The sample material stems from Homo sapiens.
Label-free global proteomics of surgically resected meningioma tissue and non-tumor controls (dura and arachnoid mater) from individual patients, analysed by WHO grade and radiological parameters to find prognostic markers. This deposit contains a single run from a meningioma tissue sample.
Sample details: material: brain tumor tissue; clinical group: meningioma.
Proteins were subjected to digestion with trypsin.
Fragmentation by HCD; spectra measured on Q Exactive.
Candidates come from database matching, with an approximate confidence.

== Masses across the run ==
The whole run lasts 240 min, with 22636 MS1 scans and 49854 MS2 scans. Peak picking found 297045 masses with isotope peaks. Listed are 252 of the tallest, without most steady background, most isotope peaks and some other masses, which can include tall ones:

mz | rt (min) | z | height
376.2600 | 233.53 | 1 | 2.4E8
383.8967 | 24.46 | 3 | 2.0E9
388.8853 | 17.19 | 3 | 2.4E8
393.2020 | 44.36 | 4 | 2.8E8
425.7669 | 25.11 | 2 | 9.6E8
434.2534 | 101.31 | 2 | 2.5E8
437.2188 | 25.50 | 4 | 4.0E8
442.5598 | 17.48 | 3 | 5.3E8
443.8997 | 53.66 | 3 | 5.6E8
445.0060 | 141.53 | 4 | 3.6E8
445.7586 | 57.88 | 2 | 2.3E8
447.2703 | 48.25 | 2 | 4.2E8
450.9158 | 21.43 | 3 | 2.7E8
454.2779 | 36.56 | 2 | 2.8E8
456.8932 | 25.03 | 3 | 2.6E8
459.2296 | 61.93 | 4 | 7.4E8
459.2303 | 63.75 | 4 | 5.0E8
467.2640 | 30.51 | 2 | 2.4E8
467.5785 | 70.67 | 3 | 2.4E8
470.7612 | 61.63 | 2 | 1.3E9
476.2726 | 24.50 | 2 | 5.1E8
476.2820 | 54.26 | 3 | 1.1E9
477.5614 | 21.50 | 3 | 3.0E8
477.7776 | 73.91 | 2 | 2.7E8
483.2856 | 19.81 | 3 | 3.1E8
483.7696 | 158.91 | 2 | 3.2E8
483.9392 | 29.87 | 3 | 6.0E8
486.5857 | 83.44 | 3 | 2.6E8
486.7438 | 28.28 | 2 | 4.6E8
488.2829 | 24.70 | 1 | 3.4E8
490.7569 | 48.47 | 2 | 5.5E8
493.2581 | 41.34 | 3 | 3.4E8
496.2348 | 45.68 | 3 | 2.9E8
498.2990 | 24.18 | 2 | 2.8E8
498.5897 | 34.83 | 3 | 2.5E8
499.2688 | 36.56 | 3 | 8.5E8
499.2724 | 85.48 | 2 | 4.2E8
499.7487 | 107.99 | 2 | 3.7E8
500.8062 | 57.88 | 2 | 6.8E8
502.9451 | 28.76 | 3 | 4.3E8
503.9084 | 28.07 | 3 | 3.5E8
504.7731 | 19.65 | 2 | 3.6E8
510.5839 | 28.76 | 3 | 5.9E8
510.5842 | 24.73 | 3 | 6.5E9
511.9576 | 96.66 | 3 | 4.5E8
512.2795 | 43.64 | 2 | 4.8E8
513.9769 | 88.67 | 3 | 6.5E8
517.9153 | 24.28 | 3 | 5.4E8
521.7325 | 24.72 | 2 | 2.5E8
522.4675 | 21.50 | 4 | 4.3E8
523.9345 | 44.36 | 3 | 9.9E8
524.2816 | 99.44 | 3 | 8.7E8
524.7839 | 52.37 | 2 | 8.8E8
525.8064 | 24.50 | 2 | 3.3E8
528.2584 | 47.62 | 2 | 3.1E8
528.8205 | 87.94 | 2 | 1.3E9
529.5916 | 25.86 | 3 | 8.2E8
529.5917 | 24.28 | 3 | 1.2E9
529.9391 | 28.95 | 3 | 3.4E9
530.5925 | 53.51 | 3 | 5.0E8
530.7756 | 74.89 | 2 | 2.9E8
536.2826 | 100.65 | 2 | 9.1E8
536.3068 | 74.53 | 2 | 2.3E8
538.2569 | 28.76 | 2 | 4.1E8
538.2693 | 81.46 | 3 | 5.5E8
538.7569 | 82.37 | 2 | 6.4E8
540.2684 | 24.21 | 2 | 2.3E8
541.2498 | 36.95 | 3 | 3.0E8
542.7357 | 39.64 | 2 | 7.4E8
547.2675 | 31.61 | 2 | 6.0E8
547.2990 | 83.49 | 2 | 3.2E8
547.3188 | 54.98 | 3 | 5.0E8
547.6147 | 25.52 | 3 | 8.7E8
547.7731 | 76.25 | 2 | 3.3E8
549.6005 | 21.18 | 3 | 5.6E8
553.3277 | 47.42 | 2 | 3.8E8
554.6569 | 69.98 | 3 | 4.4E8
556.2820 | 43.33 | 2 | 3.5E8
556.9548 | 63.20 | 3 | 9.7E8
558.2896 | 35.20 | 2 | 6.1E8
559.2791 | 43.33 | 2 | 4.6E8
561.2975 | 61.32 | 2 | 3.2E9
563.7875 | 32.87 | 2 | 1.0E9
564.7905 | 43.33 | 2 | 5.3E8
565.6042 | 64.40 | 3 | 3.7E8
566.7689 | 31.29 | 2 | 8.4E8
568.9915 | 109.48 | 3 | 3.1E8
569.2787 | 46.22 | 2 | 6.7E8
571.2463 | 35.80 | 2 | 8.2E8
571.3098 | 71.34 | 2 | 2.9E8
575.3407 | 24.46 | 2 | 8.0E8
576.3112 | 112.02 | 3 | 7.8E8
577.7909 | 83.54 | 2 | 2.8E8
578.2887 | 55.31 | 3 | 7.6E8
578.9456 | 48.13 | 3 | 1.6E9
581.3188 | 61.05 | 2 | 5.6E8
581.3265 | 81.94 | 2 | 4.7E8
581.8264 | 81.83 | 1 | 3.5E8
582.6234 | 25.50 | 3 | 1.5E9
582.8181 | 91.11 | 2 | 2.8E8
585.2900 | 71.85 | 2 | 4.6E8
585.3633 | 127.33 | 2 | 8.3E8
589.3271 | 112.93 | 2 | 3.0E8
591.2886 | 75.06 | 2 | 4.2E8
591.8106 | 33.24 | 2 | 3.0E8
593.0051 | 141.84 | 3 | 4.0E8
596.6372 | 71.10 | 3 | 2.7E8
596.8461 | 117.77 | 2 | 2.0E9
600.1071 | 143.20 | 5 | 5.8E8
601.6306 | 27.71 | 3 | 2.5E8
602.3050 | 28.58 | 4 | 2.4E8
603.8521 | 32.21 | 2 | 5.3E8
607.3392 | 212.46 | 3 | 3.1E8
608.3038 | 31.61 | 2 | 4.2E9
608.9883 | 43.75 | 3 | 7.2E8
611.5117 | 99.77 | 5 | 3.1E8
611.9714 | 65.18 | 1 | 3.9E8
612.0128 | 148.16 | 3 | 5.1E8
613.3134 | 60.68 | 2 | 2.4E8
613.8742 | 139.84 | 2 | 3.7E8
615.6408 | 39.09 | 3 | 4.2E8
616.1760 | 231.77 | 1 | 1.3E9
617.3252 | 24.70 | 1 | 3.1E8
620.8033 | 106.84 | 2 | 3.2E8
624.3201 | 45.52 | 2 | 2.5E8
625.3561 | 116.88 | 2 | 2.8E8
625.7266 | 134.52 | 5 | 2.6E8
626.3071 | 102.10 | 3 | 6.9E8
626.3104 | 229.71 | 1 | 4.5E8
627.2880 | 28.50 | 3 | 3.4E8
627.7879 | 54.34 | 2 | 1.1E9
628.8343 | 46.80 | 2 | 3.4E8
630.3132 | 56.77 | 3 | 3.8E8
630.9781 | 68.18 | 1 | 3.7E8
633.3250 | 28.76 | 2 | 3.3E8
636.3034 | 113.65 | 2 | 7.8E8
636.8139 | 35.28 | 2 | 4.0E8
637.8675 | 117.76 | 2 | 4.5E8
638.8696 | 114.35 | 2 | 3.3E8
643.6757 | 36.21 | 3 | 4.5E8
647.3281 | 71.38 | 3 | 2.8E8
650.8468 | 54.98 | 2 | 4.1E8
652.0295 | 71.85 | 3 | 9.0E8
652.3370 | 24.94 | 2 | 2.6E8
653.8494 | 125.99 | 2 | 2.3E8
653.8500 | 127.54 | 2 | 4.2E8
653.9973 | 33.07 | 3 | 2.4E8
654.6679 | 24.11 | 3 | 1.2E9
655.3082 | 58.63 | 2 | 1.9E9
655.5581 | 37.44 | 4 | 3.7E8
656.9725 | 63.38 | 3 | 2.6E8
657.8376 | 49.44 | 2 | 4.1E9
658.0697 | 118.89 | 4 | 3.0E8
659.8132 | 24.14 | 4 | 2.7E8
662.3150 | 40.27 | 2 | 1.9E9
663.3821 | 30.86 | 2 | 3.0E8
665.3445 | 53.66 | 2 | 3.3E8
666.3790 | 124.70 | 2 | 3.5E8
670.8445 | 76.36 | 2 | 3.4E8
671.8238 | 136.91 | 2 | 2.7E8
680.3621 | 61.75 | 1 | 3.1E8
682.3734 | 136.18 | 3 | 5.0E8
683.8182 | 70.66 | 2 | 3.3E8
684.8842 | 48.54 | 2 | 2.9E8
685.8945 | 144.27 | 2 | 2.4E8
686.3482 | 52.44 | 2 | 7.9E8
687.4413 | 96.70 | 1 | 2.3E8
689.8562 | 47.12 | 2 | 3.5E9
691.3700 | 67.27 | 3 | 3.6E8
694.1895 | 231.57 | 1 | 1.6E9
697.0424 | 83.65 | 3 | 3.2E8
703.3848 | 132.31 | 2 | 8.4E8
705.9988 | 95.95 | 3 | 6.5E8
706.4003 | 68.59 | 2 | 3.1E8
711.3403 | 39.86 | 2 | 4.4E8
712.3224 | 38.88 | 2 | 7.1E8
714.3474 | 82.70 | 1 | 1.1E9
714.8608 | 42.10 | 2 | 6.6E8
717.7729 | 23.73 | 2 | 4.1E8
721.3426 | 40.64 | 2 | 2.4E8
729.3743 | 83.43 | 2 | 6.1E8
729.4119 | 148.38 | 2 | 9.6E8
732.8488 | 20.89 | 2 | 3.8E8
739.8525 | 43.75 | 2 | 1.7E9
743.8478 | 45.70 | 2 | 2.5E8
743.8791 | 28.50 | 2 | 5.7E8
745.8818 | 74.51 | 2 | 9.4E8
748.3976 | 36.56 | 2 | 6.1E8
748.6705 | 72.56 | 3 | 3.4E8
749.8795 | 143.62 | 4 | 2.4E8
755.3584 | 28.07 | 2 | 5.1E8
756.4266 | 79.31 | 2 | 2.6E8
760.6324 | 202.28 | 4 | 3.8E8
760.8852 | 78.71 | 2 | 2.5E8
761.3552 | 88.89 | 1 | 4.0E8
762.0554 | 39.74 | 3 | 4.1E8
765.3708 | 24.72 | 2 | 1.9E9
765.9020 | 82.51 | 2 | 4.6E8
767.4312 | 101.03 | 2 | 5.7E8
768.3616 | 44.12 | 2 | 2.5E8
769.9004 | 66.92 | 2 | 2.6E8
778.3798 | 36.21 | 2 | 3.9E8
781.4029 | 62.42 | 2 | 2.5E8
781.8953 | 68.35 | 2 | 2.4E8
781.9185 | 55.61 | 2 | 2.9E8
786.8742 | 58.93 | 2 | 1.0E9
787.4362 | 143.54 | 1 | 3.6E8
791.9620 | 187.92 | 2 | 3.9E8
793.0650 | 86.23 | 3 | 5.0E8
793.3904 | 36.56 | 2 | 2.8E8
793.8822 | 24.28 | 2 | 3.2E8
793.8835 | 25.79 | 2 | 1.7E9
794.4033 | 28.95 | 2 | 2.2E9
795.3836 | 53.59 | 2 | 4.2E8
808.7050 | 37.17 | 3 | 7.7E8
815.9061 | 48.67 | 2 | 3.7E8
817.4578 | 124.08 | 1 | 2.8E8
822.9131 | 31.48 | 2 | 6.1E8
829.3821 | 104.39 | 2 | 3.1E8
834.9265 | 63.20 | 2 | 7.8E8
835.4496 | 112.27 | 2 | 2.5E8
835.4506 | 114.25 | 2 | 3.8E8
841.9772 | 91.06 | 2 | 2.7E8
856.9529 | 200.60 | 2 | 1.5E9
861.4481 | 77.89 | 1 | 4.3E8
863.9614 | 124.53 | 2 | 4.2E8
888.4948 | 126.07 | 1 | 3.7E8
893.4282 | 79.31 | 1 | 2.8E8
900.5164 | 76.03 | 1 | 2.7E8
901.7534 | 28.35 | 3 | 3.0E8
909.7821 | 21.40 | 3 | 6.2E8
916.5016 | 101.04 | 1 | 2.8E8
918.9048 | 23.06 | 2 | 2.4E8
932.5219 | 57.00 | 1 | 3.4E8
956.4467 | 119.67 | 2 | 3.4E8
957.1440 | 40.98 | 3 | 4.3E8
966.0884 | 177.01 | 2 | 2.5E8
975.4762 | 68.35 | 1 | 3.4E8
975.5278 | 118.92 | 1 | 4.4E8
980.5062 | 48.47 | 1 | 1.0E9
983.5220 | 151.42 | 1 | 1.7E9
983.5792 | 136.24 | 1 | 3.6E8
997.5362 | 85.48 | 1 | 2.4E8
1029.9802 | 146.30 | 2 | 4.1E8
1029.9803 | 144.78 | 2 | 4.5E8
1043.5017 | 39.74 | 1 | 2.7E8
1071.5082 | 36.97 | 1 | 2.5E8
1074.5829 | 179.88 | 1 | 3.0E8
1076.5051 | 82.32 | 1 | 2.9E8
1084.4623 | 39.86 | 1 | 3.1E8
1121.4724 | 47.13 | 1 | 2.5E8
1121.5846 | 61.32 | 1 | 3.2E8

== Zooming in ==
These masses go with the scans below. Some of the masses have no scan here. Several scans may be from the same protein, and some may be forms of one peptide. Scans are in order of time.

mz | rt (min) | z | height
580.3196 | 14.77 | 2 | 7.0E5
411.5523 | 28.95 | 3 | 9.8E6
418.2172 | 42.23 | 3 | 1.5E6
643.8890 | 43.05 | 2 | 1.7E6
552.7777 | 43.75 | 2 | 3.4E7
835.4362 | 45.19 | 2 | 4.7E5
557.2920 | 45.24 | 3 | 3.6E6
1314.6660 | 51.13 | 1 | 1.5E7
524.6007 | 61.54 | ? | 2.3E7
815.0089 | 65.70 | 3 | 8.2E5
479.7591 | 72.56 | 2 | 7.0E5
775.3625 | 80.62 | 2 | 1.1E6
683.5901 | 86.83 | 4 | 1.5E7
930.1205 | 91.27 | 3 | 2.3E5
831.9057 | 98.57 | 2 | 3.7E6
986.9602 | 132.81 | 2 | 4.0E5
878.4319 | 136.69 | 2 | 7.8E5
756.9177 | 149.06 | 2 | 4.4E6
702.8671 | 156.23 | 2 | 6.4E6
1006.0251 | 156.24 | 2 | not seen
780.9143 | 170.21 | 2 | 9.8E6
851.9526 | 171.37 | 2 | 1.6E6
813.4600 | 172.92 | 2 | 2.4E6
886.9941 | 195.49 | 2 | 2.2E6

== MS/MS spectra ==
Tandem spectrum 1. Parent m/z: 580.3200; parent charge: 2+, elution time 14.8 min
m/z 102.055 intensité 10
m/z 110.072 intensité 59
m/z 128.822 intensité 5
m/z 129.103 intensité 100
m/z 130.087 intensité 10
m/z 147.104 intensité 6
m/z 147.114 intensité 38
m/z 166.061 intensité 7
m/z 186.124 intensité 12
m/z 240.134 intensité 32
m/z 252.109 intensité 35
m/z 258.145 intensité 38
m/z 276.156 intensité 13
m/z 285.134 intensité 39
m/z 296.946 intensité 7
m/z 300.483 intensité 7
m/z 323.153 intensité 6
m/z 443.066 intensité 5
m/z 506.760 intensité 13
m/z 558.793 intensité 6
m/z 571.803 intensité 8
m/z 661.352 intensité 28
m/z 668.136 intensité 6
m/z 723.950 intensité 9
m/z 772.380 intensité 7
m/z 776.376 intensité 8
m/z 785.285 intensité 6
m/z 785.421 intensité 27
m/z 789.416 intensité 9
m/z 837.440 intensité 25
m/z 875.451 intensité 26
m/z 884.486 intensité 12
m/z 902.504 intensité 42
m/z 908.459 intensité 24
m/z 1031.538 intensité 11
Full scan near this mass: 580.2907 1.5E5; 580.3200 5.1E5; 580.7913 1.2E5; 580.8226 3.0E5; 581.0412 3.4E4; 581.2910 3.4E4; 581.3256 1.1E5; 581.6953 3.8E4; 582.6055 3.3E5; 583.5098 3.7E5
Suggested sequence: KELQGSAAVEK (secure, 99%)
Annotation: 147.11 is y_1+ +K, 276.16 is y_2+ +E, 661.35 is y_7+, 789.42 is y_8+ +Q, 902.50 is y_9+ +L, 1031.54 is y_10+ +E, 258.15 is b_2+ +KE, 785.42 is b_8+, 884.49 is b_9+ +V, 129.10 is y_1-H2O+, 130.09 is y_1-NH3+, 772.38 is y_8-NH3+, 240.13 is b_2-H2O+, 571.80 is precursor-NH3++, 102.06 is imm E

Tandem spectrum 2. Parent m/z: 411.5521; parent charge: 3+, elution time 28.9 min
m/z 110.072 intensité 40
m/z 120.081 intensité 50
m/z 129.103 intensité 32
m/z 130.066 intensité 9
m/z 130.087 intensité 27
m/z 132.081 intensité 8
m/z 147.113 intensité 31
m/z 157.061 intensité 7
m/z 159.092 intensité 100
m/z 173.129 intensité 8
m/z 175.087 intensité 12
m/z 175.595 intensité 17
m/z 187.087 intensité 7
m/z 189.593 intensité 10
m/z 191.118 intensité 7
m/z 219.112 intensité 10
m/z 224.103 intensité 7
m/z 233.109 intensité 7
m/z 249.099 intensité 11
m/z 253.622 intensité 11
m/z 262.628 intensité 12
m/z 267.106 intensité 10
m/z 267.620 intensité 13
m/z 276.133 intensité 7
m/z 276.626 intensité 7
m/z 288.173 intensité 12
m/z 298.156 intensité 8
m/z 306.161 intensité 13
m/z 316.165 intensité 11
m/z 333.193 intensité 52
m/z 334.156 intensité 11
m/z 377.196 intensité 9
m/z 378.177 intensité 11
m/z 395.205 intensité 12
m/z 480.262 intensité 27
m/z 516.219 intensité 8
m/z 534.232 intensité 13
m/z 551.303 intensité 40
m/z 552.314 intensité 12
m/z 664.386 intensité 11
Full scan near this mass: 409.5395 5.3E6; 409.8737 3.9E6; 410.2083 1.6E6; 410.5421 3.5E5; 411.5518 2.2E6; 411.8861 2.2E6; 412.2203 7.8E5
Suggested sequence: KEHSSLAFWK (secure, 99%)
Annotation: 147.11 is y_1+ +K, 333.19 is y_2+ +W, 480.26 is y_3+ +F, 551.30 is y_4+ +A, 664.39 is y_5+ +L, 395.21 is b_3+ +KEH, 377.20 is b_7++, 129.10 is y_1-H2O+, 130.09 is y_1-NH3+, 316.17 is y_2-NH3+, 378.18 is b_3-NH3+, 189.59 is b_3-NH3++, 233.11 is b_4-NH3++, 276.13 is b_5-H2O++, 276.63 is b_5-NH3++, 191.12 is internal AF-CO, 219.11 is internal AF, 306.16 is internal FW-CO, 334.16 is internal FW, 110.07 is imm H, 120.08 is imm F, 159.09 is imm W

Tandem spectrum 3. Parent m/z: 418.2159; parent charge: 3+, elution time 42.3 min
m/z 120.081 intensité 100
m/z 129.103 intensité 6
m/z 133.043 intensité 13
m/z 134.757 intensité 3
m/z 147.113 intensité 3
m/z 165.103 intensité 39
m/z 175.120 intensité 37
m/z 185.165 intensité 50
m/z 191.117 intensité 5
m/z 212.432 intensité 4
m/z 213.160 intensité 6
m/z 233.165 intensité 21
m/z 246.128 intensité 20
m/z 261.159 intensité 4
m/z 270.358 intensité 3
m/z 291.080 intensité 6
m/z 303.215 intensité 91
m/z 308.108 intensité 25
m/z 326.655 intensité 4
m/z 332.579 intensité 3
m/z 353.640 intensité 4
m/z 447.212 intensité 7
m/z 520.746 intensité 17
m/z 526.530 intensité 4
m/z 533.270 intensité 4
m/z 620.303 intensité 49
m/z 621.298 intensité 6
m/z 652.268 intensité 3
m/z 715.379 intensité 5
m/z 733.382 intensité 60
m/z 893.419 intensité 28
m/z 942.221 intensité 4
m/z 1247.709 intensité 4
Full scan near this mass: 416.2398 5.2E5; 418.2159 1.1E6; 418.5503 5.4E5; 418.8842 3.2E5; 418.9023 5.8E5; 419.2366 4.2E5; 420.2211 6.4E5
Suggested sequence: VLFC(cam)LSDDKR (secure, 99%)
Annotation: 175.12 is y_1+ +R, 303.22 is y_2+ +K, 533.27 is y_4+ +DD, 620.30 is y_5+ +S, 733.38 is y_6+ +L, 893.42 is y_7+ +C(cam), 447.21 is y_7++, 520.75 is y_8++ +F, 213.16 is b_2+ +VL, 715.38 is y_6-H2O+, 185.17 is a_2+, 233.17 is internal LF-CO, 261.16 is internal LF, 308.11 is internal FC(cam), 120.08 is imm F, 133.04 is imm C(cam)

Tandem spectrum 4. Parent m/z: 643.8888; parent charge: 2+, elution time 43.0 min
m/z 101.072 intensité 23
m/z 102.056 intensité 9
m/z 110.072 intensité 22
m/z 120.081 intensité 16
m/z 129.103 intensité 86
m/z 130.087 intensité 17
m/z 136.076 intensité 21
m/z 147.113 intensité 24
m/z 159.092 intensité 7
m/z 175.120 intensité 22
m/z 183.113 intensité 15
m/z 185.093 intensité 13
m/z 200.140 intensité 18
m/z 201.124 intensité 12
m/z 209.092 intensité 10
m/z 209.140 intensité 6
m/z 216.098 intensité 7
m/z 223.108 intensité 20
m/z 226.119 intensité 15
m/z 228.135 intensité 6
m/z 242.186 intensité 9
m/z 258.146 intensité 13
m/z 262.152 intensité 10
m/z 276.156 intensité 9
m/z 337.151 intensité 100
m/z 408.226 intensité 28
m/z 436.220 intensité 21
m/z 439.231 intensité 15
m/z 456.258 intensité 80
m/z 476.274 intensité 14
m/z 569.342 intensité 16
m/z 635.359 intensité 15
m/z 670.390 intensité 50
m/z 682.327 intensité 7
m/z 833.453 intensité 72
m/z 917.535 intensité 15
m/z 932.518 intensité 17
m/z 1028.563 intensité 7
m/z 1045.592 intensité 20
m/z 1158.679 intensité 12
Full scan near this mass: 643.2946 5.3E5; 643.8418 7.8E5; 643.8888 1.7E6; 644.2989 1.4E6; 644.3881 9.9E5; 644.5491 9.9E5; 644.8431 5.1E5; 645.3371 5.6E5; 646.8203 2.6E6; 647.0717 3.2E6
Suggested sequence: KLQSQLLSLEK (uncertain, 50%); or KLQSQLLSIEK (uncertain, 50%)
These differ only by I and L, which have the same mass.
Annotation (best match): 147.11 is y_1+ +K, 276.16 is y_2+ +E, 476.27 is y_4+ +SL, 917.54 is y_8+, 1045.59 is y_9+ +Q, 1158.68 is y_10+ +L, 242.19 is b_2+ +KL, 129.10 is y_1-H2O+, 130.09 is y_1-NH3+, 258.15 is y_2-H2O+, 1028.56 is y_9-NH3+, 101.07 is imm Q, 102.06 is imm E

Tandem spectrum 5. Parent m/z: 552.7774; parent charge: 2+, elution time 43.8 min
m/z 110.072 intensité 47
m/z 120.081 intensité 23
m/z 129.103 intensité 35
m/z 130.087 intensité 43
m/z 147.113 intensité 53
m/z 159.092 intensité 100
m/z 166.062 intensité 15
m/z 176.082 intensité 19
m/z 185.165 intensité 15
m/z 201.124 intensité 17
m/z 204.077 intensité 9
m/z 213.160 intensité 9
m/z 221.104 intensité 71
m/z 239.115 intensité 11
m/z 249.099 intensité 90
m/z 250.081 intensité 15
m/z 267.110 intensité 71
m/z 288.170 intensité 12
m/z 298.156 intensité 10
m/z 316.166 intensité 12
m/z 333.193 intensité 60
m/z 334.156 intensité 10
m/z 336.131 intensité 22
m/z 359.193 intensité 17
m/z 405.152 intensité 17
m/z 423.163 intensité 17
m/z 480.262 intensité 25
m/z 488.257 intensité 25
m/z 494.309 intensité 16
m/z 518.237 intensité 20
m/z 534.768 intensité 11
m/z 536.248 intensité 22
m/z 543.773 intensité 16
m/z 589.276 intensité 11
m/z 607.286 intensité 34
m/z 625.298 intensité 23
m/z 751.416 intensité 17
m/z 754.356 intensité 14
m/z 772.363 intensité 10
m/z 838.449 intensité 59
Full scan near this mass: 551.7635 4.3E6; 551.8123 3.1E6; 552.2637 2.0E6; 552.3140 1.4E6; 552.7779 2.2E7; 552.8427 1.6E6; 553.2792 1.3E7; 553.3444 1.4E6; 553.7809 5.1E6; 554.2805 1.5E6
Compared with scan 2, this peptide measures about 128.09 Da lighter. Recurring here: scan 2's y_1+, y_2+ and y_3+. Shifted by that mass: scan 2's b_3+ to 267.11 (b_2+ here).
Suggested sequence: EHSSLAFWK (secure, 99%)
Annotation: 147.11 is y_1+ +K, 333.19 is y_2+ +W, 480.26 is y_3+ +F, 751.42 is y_6+ +SLA, 838.45 is y_7+ +S, 488.26 is y_8++ +H, 267.11 is b_2+ +EH, 625.30 is b_6+, 772.36 is b_7+ +F, 129.10 is y_1-H2O+, 130.09 is y_1-NH3+, 316.17 is y_2-NH3+, 249.10 is b_2-H2O+, 336.13 is b_3-H2O+, 423.16 is b_4-H2O+, 536.25 is b_5-H2O+, 607.29 is b_6-H2O+, 754.36 is b_7-H2O+, 239.12 is a_2+, 543.77 is precursor-H2O++, 201.12 is internal SL, 334.16 is internal FW, 359.19 is internal SSLA, 110.07 is imm H, 120.08 is imm F, 159.09 is imm W

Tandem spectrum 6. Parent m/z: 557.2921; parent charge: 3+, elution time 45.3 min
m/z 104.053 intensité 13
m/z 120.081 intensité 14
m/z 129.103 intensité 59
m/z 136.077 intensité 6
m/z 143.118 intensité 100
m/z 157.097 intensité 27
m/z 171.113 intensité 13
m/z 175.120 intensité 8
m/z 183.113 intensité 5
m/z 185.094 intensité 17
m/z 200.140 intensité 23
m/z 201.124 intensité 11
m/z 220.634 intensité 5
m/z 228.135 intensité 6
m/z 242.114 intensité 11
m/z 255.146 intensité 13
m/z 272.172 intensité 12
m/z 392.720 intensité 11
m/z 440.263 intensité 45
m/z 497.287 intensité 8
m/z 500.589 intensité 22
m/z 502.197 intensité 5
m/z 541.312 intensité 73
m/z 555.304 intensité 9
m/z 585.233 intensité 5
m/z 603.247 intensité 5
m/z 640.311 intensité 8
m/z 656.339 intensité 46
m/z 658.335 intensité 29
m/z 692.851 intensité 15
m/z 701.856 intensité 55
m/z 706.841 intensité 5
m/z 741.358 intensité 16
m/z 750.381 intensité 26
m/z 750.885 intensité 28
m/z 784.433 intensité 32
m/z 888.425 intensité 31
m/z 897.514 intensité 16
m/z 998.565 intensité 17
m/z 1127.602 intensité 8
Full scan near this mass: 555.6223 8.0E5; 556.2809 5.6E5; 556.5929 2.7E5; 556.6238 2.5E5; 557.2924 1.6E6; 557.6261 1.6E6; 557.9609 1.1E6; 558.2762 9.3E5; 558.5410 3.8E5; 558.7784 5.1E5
Suggested sequence: GIPSGMETLKDTPAPR (secure, 99%)
Annotation: 175.12 is y_1+ +R, 272.17 is y_2+ +P, 440.26 is y_4+ +PA, 220.63 is y_4++, 541.31 is y_5+ +T, 656.34 is y_6+ +D, 784.43 is y_7+ +K, 392.72 is y_7++, 897.51 is y_8+ +L, 998.57 is y_9+ +T, 1127.60 is y_10+ +E, 658.34 is y_12++ +GM, 701.86 is y_13++ +S, 750.38 is y_14++ +P, 500.59 is y_14+++, 171.11 is b_2+ +GI, 255.15 is y_2-NH3+, 555.30 is y_10-H2O++, 692.85 is y_13-H2O++, 143.12 is a_2+, 157.10 is internal PS-CO, 185.09 is internal PS, 242.11 is internal PSG, 502.20 is internal PSGME, 603.25 is internal PSGMET, 104.05 is imm M, 750.89 is y_14++ isotope

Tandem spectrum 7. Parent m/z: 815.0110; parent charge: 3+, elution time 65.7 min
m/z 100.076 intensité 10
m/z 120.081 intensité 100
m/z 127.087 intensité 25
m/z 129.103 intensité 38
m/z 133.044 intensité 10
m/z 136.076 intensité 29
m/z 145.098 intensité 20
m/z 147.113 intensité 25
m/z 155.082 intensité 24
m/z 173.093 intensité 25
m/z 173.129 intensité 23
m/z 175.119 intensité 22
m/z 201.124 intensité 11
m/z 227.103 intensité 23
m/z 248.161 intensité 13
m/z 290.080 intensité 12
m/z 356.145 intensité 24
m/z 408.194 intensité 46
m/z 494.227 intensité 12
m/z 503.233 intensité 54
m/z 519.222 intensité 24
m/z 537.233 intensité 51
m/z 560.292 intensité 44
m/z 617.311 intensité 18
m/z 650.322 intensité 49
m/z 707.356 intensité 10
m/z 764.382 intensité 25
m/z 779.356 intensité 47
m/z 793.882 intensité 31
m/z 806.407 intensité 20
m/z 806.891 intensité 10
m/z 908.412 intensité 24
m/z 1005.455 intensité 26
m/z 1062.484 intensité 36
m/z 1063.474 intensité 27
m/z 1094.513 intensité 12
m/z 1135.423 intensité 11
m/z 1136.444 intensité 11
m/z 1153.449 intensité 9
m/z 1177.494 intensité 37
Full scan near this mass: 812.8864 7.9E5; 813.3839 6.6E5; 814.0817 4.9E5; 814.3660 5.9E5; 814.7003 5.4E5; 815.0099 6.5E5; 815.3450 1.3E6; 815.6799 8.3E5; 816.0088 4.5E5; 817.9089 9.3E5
Suggested sequence: ATFGC(cam)H(cam)DGYSLDGPEEIEC(cam)TK (uncertain, 60%); or ATFGC(cam)HD(cam)GYSLDGPEEIEC(cam)TK (outside chance, 5%)
Too few site-determining ions to place the modification firmly.
Annotation (best match): 147.11 is y_1+ +K, 248.16 is y_2+ +T, 408.19 is y_3+ +C(cam), 537.23 is y_4+ +E, 650.32 is y_5+ +I, 779.36 is y_6+ +E, 908.41 is y_7+ +E, 1005.46 is y_8+ +P, 503.23 is y_8++, 1062.48 is y_9+ +G, 1177.49 is y_10+ +D, 173.09 is b_2+ +AT, 1153.45 is b_10+, 129.10 is y_1-H2O+, 519.22 is y_4-H2O+, 494.23 is y_8-H2O++, 155.08 is b_2-H2O+, 1135.42 is b_10-H2O+, 145.10 is a_2+, 173.13 is internal SL-CO, 201.12 is internal SL, 227.10 is internal PE, 290.08 is internal EC(cam), 356.15 is internal PEE, 120.08 is imm F, 133.04 is imm C(cam), 136.08 is imm Y

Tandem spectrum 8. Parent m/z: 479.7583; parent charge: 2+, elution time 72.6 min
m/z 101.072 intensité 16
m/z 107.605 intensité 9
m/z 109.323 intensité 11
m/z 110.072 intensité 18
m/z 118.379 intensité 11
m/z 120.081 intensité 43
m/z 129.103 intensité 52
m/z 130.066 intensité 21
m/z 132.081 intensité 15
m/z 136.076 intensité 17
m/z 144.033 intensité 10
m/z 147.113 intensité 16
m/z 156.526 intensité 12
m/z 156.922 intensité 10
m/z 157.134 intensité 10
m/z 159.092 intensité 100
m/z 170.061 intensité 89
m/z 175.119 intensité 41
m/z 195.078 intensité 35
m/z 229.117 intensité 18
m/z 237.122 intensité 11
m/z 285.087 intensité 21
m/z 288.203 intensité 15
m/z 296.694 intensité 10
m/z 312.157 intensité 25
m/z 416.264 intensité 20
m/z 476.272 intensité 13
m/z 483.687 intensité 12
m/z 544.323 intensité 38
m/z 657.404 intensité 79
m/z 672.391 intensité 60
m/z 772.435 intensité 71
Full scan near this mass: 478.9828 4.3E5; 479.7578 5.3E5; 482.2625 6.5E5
Suggested sequence: WDLQQLR (secure, 99%)
Annotation: 175.12 is y_1+ +R, 288.20 is y_2+ +L, 416.26 is y_3+ +Q, 544.32 is y_4+ +Q, 657.40 is y_5+ +L, 772.44 is y_6+ +D, 101.07 is imm Q, 159.09 is imm W

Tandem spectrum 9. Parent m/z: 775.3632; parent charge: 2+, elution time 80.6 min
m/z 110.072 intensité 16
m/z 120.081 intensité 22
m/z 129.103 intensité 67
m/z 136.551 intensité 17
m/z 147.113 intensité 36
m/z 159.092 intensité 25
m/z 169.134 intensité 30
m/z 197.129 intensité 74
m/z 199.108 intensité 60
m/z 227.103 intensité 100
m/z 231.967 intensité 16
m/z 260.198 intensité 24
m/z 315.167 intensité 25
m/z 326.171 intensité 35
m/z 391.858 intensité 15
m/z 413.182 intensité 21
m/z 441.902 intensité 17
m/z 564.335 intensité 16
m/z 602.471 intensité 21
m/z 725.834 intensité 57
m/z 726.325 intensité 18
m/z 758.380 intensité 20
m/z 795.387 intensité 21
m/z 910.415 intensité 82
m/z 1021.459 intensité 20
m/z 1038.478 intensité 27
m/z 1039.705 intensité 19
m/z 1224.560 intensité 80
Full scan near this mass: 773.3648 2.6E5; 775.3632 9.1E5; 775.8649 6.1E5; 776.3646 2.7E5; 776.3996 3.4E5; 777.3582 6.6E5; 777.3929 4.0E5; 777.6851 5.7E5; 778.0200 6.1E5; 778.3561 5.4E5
Suggested sequence: VPEWQDYDQEIK (secure, 99%)
Annotation: 147.11 is y_1+ +K, 260.20 is y_2+ +I, 795.39 is y_6+, 910.42 is y_7+ +D, 1038.48 is y_8+ +Q, 1224.56 is y_9+ +W, 725.83 is y_11++ +PE, 197.13 is b_2+ +VP, 326.17 is b_3+ +E, 129.10 is y_1-H2O+, 1021.46 is y_8-NH3+, 169.13 is a_2+, 199.11 is internal PE-CO, 227.10 is internal PE, 413.18 is internal PEW, 159.09 is imm W

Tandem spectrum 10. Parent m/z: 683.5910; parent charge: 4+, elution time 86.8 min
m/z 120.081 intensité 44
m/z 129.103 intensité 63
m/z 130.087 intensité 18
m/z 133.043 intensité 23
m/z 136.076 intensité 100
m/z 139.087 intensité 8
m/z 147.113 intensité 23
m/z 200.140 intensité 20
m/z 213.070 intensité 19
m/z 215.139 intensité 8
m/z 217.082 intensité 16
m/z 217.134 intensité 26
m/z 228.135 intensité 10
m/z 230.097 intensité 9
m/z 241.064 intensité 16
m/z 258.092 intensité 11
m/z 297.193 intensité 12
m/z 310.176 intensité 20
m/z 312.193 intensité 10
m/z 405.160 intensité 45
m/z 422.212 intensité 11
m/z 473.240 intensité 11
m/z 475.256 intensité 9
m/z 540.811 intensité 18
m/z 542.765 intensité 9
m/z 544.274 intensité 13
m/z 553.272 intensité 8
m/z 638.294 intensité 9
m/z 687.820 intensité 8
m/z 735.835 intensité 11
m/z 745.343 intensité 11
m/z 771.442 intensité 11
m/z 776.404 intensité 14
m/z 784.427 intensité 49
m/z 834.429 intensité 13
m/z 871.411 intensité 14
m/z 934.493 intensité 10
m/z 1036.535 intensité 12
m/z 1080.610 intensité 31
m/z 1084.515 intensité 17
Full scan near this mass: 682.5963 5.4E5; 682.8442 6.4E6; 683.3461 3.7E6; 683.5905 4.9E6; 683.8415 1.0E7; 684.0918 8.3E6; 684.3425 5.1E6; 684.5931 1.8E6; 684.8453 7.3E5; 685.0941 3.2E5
Suggested sequence: C(cam)PFPSRPDNGFVNYPAKPTLYYK (probable, 90%)
Annotation: 147.11 is y_1+ +K, 310.18 is y_2+ +Y, 473.24 is y_3+ +Y, 784.43 is y_6+ +PTL, 1080.61 is y_9+ +PAK, 540.81 is y_9++, 776.40 is y_20+++, 258.09 is b_2+ +C(cam)P, 405.16 is b_3+ +F, 745.34 is b_6+ +PSR, 638.29 is b_11++, 687.82 is b_12++ +V, 129.10 is y_1-H2O+, 130.09 is y_1-NH3+, 735.84 is b_13-H2O++, 133.04 is a_1+, 230.10 is a_2+, 200.14 is internal AK, 215.14 is internal TL, 297.19 is internal PAK, 312.19 is internal PTL, 475.26 is internal PTLY, 553.27 is internal PSRPD, 120.08 is imm F, 136.08 is imm Y

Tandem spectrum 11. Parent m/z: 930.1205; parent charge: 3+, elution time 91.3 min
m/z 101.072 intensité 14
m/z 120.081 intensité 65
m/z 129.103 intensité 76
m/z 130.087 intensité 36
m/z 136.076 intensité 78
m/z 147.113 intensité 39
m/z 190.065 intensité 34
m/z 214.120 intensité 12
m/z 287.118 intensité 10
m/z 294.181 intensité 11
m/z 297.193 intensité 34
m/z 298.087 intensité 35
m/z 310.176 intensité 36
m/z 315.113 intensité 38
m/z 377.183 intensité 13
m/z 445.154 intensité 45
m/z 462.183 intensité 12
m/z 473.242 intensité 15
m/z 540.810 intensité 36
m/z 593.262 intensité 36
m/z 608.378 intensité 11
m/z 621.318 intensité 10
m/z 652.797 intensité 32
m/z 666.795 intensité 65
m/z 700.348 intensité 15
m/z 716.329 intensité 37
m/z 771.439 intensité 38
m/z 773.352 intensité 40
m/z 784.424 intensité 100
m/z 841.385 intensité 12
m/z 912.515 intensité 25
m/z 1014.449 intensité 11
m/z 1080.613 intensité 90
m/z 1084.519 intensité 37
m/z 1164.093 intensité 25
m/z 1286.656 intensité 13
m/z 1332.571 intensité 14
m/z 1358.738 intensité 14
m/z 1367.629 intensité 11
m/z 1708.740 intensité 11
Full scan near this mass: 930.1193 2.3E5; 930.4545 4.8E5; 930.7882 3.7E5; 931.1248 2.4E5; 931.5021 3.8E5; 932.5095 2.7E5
Compared with scan 10, the neutral mass is about 57.00 Da heavier. Shared peaks include that scan's y_1+, y_2+, y_3+, y_6+, y_9+ and y_9++. Moved by the same mass, divided by the ion's charge: that scan's b_11++ to 666.80, b_12++ to 716.33.
Suggested sequence: (cam)-C(cam)PFPSRPDNGFVNYPAKPTLYYK (favoured, 70%)
Annotation: 147.11 is y_1+ +K, 310.18 is y_2+ +Y, 473.24 is y_3+ +Y, 784.42 is y_6+ +PTL, 912.52 is y_7+ +K, 1080.61 is y_9+ +PA, 540.81 is y_9++, 1164.09 is y_20++, 315.11 is b_2+ +(cam)-C(cam)P, 462.18 is b_3+ +F, 1014.45 is b_8+, 593.26 is b_10++ +NG, 1332.57 is b_11+ +F, 666.80 is b_11++, 716.33 is b_12++ +V, 773.35 is b_13++ +N, 1708.74 is b_14+ +Y, 129.10 is y_1-H2O+, 130.09 is y_1-NH3+, 190.07 is a_1+, 287.12 is a_2+, 214.12 is internal VN, 297.19 is internal PAK, 377.18 is internal VNY, 608.38 is internal PAKPTL, 120.08 is imm F, 136.08 is imm Y

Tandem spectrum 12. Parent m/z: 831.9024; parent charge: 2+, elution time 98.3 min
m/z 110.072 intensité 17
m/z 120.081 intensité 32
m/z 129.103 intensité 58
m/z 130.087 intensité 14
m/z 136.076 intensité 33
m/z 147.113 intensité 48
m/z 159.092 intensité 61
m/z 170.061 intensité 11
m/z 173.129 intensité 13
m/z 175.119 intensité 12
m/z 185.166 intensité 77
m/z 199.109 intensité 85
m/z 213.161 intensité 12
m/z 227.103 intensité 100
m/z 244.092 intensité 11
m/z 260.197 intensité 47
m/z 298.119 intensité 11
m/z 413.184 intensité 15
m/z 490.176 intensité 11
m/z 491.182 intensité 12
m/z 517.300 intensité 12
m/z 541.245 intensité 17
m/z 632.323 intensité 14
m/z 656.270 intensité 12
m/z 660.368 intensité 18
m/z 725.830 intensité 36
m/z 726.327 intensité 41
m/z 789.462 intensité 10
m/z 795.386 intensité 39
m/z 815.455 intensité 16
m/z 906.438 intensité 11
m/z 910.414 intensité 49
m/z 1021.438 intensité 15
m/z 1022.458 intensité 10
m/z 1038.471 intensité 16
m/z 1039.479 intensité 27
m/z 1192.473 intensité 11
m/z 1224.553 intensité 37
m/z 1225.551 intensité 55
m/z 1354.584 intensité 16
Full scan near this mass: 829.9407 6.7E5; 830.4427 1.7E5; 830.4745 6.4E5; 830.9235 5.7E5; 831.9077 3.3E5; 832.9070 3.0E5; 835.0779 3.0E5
Relative to scan 9, the neutral mass is about 113.08 Da heavier. The peaks in common include that scan's y_1+, y_2+, y_6+, y_7+, y_8+, y_9+ and y_11++.
Suggested sequence: IVPEWQDYDQEIK (secure, 99%)
Annotation: 147.11 is y_1+ +K, 260.20 is y_2+ +I, 517.30 is y_4+ +QE, 632.32 is y_5+ +D, 795.39 is y_6+ +Y, 910.41 is y_7+ +D, 1038.47 is y_8+ +Q, 1224.55 is y_9+ +W, 725.83 is y_11++ +PE, 213.16 is b_2+ +IV, 129.10 is y_1-H2O+, 130.09 is y_1-NH3+, 1021.44 is y_8-NH3+, 185.17 is a_2+, 199.11 is internal PE-CO, 227.10 is internal PE, 244.09 is internal QD, 413.18 is internal PEW, 541.25 is internal PEWQ, 656.27 is internal PEWQD, 136.08 is imm Y, 159.09 is imm W, 726.33 is y_11++ isotope, 1225.55 is y_9+ isotope

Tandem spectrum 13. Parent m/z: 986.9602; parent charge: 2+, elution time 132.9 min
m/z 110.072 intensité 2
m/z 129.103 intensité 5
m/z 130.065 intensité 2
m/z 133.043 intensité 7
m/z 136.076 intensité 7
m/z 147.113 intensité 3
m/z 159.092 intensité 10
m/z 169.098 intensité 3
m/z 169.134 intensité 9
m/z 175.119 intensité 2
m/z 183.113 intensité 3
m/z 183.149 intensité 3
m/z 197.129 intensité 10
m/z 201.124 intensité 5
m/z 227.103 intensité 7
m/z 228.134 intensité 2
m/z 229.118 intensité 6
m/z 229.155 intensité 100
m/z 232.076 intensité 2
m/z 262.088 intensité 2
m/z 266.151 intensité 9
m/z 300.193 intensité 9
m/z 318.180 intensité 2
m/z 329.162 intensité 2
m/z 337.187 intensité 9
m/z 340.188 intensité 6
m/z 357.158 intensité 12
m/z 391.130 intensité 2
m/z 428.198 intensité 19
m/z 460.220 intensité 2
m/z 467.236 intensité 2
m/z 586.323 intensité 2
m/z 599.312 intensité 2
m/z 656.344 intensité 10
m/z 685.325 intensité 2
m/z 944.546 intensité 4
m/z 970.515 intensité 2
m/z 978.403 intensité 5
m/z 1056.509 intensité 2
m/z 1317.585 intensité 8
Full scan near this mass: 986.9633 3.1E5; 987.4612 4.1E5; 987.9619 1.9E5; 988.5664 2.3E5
Suggested sequence: C(cam)TEEGKWSPELPVC(cam)API (probable, 90%)
Annotation: 229.16 is y_2+ +PI, 300.19 is y_3+ +A, 460.22 is y_4+ +C(cam), 656.34 is y_6+ +PV, 262.09 is b_2+ +C(cam)T, 391.13 is b_3+ +E, 978.40 is b_8+, 1317.59 is b_11+ +PEL, 133.04 is a_1+, 169.10 is internal AP, 169.13 is internal PV-CO, 197.13 is internal PV, 227.10 is internal PE, 232.08 is internal C(cam)A, 340.19 is internal PEL, 357.16 is internal PVC(cam), 428.20 is internal PVC(cam)A, 159.09 is imm W

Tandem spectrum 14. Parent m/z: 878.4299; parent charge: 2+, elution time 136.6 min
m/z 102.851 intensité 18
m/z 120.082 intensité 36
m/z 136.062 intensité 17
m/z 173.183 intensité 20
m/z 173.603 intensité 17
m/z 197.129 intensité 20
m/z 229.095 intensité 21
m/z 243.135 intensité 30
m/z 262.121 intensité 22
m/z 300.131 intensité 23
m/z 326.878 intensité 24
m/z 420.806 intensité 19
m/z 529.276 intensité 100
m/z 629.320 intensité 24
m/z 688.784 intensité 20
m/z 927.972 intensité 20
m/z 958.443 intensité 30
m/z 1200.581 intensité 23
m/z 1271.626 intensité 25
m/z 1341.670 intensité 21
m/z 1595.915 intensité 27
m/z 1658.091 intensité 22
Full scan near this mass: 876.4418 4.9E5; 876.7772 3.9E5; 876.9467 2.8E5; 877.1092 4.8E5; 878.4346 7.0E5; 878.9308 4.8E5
Suggested sequence: ELELAELDQWPQER (probable, 90%)
Annotation: 529.28 is y_4+, 958.44 is y_7+ +DQW, 1200.58 is y_9+ +EL, 1271.63 is y_10+ +A, 243.14 is b_2+ +EL

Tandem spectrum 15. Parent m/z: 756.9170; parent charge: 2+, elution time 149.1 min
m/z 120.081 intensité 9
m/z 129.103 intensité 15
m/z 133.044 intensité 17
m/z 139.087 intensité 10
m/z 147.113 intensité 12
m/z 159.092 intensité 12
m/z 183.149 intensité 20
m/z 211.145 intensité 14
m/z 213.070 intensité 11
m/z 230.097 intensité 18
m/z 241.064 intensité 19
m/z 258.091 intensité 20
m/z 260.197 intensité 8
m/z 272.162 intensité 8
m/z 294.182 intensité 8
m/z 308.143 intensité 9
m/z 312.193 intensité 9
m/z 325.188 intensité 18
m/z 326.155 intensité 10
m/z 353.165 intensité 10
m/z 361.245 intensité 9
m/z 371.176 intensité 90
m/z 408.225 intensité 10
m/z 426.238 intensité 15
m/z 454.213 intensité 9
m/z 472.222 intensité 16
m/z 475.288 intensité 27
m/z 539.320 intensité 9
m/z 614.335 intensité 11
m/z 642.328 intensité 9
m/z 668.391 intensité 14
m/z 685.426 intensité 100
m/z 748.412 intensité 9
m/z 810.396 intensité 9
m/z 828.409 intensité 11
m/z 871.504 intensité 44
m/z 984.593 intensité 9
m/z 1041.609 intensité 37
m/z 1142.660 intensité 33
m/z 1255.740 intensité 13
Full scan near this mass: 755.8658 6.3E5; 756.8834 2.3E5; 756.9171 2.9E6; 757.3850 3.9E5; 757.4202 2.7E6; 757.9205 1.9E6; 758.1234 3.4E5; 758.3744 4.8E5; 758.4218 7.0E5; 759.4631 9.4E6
Suggested sequence: C(cam)PLTGLWPINTLK (secure, 99%)
Annotation: 147.11 is y_1+ +K, 260.20 is y_2+ +L, 361.25 is y_3+ +T, 475.29 is y_4+ +N, 685.43 is y_6+ +PI, 871.50 is y_7+ +W, 984.59 is y_8+ +L, 1041.61 is y_9+ +G, 1142.66 is y_10+ +T, 1255.74 is y_11+ +L, 258.09 is b_2+ +C(cam)P, 371.18 is b_3+ +L, 472.22 is b_4+ +T, 642.33 is b_6+ +GL, 828.41 is b_7+ +W, 129.10 is y_1-H2O+, 353.17 is b_3-H2O+, 454.21 is b_4-H2O+, 810.40 is b_7-H2O+, 133.04 is a_1+, 230.10 is a_2+, 614.34 is a_6+, 183.15 is internal PL-CO, 211.15 is internal PL, 272.16 is internal LTG, 294.18 is internal PLT-H2O, 312.19 is internal PLT, 325.19 is internal PIN, 426.24 is internal PINT, 539.32 is internal PINTL, 159.09 is imm W

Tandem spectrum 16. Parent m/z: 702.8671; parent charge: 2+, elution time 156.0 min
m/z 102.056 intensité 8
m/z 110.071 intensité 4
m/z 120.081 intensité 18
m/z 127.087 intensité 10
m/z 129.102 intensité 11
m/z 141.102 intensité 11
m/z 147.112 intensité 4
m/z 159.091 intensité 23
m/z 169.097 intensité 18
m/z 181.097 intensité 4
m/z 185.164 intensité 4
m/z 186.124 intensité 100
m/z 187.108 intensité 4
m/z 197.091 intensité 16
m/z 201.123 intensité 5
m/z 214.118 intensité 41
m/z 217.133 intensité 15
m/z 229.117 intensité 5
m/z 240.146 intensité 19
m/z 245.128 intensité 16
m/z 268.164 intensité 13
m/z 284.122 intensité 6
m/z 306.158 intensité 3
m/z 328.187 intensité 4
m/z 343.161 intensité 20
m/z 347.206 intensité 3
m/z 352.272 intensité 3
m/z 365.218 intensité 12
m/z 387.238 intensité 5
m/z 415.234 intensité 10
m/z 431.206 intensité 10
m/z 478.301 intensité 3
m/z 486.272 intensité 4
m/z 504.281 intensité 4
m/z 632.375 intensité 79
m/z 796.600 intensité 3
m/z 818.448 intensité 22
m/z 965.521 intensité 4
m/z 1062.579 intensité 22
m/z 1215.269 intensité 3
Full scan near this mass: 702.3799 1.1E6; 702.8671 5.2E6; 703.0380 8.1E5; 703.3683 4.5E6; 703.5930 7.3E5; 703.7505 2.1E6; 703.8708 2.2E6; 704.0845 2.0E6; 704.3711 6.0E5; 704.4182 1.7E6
Suggested sequence: NVEPFWPGLFAK (secure, 99%)
Annotation: 147.11 is y_1+ +K, 365.22 is y_3+ +FA, 478.30 is y_4+ +L, 632.38 is y_6+ +PG, 818.45 is y_7+ +W, 965.52 is y_8+ +F, 1062.58 is y_9+ +P, 214.12 is b_2+ +NV, 343.16 is b_3+ +E, 129.10 is y_1-H2O+, 201.12 is y_2-NH3+, 347.21 is y_3-H2O+, 197.09 is b_2-NH3+, 186.12 is a_2+, 217.13 is internal PF-CO, 229.12 is internal VE, 245.13 is internal PF, 268.16 is internal PGL, 415.23 is internal PGLF, 431.21 is internal PFW, 486.27 is internal PGLFA, 102.06 is imm E, 120.08 is imm F, 159.09 is imm W

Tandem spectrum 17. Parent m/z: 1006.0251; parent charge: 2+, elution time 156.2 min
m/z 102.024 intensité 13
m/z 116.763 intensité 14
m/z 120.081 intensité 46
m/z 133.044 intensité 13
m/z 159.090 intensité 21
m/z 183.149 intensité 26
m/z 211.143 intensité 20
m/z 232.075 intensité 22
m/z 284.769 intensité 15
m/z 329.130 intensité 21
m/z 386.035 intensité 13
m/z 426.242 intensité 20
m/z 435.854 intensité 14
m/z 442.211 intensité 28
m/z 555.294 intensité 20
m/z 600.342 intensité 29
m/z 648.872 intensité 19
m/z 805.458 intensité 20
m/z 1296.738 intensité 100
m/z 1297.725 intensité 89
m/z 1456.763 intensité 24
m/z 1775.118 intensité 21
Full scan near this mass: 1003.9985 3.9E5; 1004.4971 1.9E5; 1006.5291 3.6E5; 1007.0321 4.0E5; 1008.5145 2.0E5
Suggested sequence: C(cam)APIIC(cam)PPPSIPTFATLR (probable, 90%)
Annotation: 805.46 is y_7+, 600.34 is y_11++, 1296.74 is y_12+ +P, 648.87 is y_12++, 1456.76 is y_13+ +C(cam), 232.08 is b_2+ +C(cam)A, 329.13 is b_3+ +P, 442.21 is b_4+ +I, 555.29 is b_5+ +I, 133.04 is a_1+, 183.15 is internal PI-CO, 211.14 is internal PI, 120.08 is imm F

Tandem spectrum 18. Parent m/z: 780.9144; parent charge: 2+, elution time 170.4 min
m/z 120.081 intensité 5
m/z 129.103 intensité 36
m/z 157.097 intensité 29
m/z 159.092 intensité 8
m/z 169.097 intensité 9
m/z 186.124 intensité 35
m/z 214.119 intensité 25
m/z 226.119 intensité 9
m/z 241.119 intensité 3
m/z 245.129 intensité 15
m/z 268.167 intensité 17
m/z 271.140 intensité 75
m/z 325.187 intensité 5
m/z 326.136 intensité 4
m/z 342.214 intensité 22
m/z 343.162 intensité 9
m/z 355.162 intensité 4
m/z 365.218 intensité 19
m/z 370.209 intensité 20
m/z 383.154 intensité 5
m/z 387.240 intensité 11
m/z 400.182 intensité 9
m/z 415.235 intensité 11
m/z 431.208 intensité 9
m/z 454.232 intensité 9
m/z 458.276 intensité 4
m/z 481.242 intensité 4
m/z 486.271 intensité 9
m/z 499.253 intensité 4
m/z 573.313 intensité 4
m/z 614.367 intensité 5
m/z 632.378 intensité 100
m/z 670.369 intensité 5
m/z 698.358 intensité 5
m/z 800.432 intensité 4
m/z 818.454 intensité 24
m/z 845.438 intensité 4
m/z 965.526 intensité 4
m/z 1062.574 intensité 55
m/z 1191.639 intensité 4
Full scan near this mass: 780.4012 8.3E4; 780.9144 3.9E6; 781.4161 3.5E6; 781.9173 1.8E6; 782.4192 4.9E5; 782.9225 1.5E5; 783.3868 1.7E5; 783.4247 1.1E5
Compared with scan 16, this peptide measures about 156.09 Da heavier. Shared peaks include scan 16's y_3+, y_6+, y_7+, y_8+ and y_9+. Shifted by that mass: that scan's b_2+ to 370.21 (b_4+ here), b_3+ to 499.25 (b_5+ here).
Suggested sequence: GVNVEPFWPGLFAK (secure, 99%)
Annotation: 365.22 is y_3+ +FAK, 632.38 is y_6+ +PGL, 818.45 is y_7+ +W, 965.53 is y_8+ +F, 1062.57 is y_9+ +P, 157.10 is b_2+ +GV, 271.14 is b_3+ +N, 370.21 is b_4+ +V, 499.25 is b_5+ +E, 481.24 is b_5-H2O+, 129.10 is a_2+, 342.21 is a_4+, 186.12 is internal VN-CO, 214.12 is internal VN, 245.13 is internal PF, 268.17 is internal PGL, 343.16 is internal NVE, 415.24 is internal PGLF, 431.21 is internal PFW, 486.27 is internal PGLFA, 120.08 is imm F, 159.09 is imm W

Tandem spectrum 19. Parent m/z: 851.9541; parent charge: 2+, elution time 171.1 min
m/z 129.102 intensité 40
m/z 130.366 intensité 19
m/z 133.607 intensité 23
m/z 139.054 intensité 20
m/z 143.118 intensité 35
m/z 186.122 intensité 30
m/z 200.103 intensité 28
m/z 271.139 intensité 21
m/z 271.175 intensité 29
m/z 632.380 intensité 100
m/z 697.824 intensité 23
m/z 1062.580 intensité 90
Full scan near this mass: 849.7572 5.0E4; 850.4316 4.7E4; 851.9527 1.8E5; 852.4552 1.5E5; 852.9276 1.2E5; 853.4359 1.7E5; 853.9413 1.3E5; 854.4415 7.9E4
Suggested sequence: AAGVNVEPFWPGLFAK (uncertain, 60%)
Annotation: 632.38 is y_6+, 1062.58 is y_9+ +PFW, 200.10 is b_3+ +AAG, 129.10 is y_1-H2O+, 271.14 is internal GVN

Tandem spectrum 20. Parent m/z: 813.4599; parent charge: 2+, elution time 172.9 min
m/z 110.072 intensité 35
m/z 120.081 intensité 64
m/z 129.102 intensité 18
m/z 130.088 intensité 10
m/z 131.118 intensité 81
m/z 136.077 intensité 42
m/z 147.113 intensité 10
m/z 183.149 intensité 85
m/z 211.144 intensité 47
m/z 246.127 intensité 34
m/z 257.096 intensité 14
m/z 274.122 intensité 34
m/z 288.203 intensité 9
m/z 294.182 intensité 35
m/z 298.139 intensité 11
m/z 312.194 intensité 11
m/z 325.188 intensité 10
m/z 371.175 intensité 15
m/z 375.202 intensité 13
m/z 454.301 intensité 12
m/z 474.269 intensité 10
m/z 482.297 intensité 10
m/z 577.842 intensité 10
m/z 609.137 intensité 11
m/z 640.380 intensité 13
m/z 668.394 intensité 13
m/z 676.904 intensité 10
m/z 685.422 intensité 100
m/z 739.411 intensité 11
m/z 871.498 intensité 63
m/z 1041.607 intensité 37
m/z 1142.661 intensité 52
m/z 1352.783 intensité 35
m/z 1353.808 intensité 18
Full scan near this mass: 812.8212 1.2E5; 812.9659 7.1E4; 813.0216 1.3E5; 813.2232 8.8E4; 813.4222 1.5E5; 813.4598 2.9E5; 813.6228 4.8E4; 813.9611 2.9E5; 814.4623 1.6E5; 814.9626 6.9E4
Relative to scan 15, the neutral mass is about 113.09 Da heavier. Shared peaks include scan 15's y_1+, y_6+, y_7+, y_9+ and y_10+. Moved by the same mass: scan 15's b_2+ to 371.18 (b_3+ here).
Suggested sequence: IC(cam)PLTGLWPINTLK (secure, 99%)
Annotation: 147.11 is y_1+ +K, 685.42 is y_6+, 871.50 is y_7+ +W, 1041.61 is y_9+ +GL, 1142.66 is y_10+ +T, 1352.78 is y_12+ +PL, 676.90 is y_12++, 274.12 is b_2+ +IC(cam), 371.18 is b_3+ +P, 129.10 is y_1-H2O+, 130.09 is y_1-NH3+, 668.39 is y_6-NH3+, 246.13 is a_2+, 183.15 is internal PL-CO, 211.14 is internal PL, 294.18 is internal PLT-H2O, 312.19 is internal PLT, 325.19 is internal PIN, 482.30 is internal PLTGL

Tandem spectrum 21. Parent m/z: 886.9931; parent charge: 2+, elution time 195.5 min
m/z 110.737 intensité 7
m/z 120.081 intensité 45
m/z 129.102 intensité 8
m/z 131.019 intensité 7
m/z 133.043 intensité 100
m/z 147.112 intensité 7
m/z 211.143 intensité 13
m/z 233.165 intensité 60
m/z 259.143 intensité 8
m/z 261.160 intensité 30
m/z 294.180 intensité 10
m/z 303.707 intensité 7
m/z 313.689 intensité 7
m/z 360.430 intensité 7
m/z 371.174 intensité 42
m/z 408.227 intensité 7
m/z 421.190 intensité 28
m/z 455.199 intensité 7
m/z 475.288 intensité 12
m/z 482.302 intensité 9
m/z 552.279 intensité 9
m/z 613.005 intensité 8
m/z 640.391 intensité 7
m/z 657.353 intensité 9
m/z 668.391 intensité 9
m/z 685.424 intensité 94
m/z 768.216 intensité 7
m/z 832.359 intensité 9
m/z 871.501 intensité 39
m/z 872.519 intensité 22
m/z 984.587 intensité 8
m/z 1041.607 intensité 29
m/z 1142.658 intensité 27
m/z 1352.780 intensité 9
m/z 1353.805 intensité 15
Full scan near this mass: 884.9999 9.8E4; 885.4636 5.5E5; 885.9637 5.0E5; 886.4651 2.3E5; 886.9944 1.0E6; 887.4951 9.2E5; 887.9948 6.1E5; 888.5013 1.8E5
Relative to scan 20, the neutral mass is about 147.07 Da heavier. Recurring here: that scan's y_1+, y_6+, y_7+, y_9+, y_10+ and y_12+. Shifted by that mass: that scan's b_2+ to 421.19 (b_3+ here).
Suggested sequence: FIC(cam)PLTGLWPINTLK (secure, 99%)
Annotation: 147.11 is y_1+ +K, 475.29 is y_4+ +NTL, 685.42 is y_6+ +PI, 871.50 is y_7+ +W, 984.59 is y_8+ +L, 1041.61 is y_9+ +G, 1142.66 is y_10+ +T, 1352.78 is y_12+ +PL, 261.16 is b_2+ +FI, 421.19 is b_3+ +C(cam), 129.10 is y_1-H2O+, 668.39 is y_6-NH3+, 233.17 is a_2+, 211.14 is internal PL, 371.17 is internal IC(cam)P, 120.08 is imm F, 133.04 is imm C(cam)

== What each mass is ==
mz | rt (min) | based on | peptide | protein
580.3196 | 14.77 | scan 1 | KELQGSAAVEK | ABHD6
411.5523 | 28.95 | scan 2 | KEHSSLAFWK | APOH
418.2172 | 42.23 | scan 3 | VLFC(cam)LSDDKR | CFL2
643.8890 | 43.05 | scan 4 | KLQSQLLSLEK (I or L uncertain) | DNM2 (or a close relative)
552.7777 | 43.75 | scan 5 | EHSSLAFWK | APOH
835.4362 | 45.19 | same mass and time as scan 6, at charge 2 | GIPSGMETLKDTPAPR | SULT1A1
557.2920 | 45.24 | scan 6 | GIPSGMETLKDTPAPR | SULT1A1
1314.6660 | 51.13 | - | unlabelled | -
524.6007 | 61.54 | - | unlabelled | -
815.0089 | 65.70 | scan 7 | ATFGC(cam)H(cam)DGYSLDGPEEIEC(cam)TK (uncertain) | APOH, if the peptide is right
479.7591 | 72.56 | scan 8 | WDLQQLR | IFI35
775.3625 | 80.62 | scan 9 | VPEWQDYDQEIK | UGGT1
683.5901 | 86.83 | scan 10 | C(cam)PFPSRPDNGFVNYPAKPTLYYK | APOH
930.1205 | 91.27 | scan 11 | (cam)-C(cam)PFPSRPDNGFVNYPAKPTLYYK (uncertain) | APOH, if the peptide is right
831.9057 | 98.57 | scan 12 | IVPEWQDYDQEIK | UGGT1
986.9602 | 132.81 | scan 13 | C(cam)TEEGKWSPELPVC(cam)API | APOH
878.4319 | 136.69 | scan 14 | ELELAELDQWPQER | PIEZO1
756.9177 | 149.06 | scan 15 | C(cam)PLTGLWPINTLK | APOH
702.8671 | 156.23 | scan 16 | NVEPFWPGLFAK | RPLP1
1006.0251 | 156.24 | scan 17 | C(cam)APIIC(cam)PPPSIPTFATLR | APOH
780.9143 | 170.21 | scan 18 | GVNVEPFWPGLFAK | RPLP1
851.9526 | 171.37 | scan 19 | AAGVNVEPFWPGLFAK (uncertain) | RPLP1, if the peptide is right
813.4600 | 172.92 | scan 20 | IC(cam)PLTGLWPINTLK | APOH
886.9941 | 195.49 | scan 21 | FIC(cam)PLTGLWPINTLK | APOH

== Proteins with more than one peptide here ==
- Scans 2, 5, 10, 13, 15, 17, 20 and 21: 8 peptides of Beta-2-glycoprotein 1 (APOH, P02749). These scans cover residues 64-78, 124-154, 205-227 and 327-336 of its 345 residues. Scans 7 and 11 may belong here too.
- Scans 9 and 12: 2 peptides of UDP-glucose:glycoprotein glucosyltransferase 1 (UGGT1, Q9NYU2). These scans cover residues 1509-1521 of its 1555 residues.
- Scans 16 and 18: 2 peptides of Large ribosomal subunit protein P1 (RPLP1, P05386). These scans cover residues 36-49 of its 114 residues. Scan 19 may belong here too.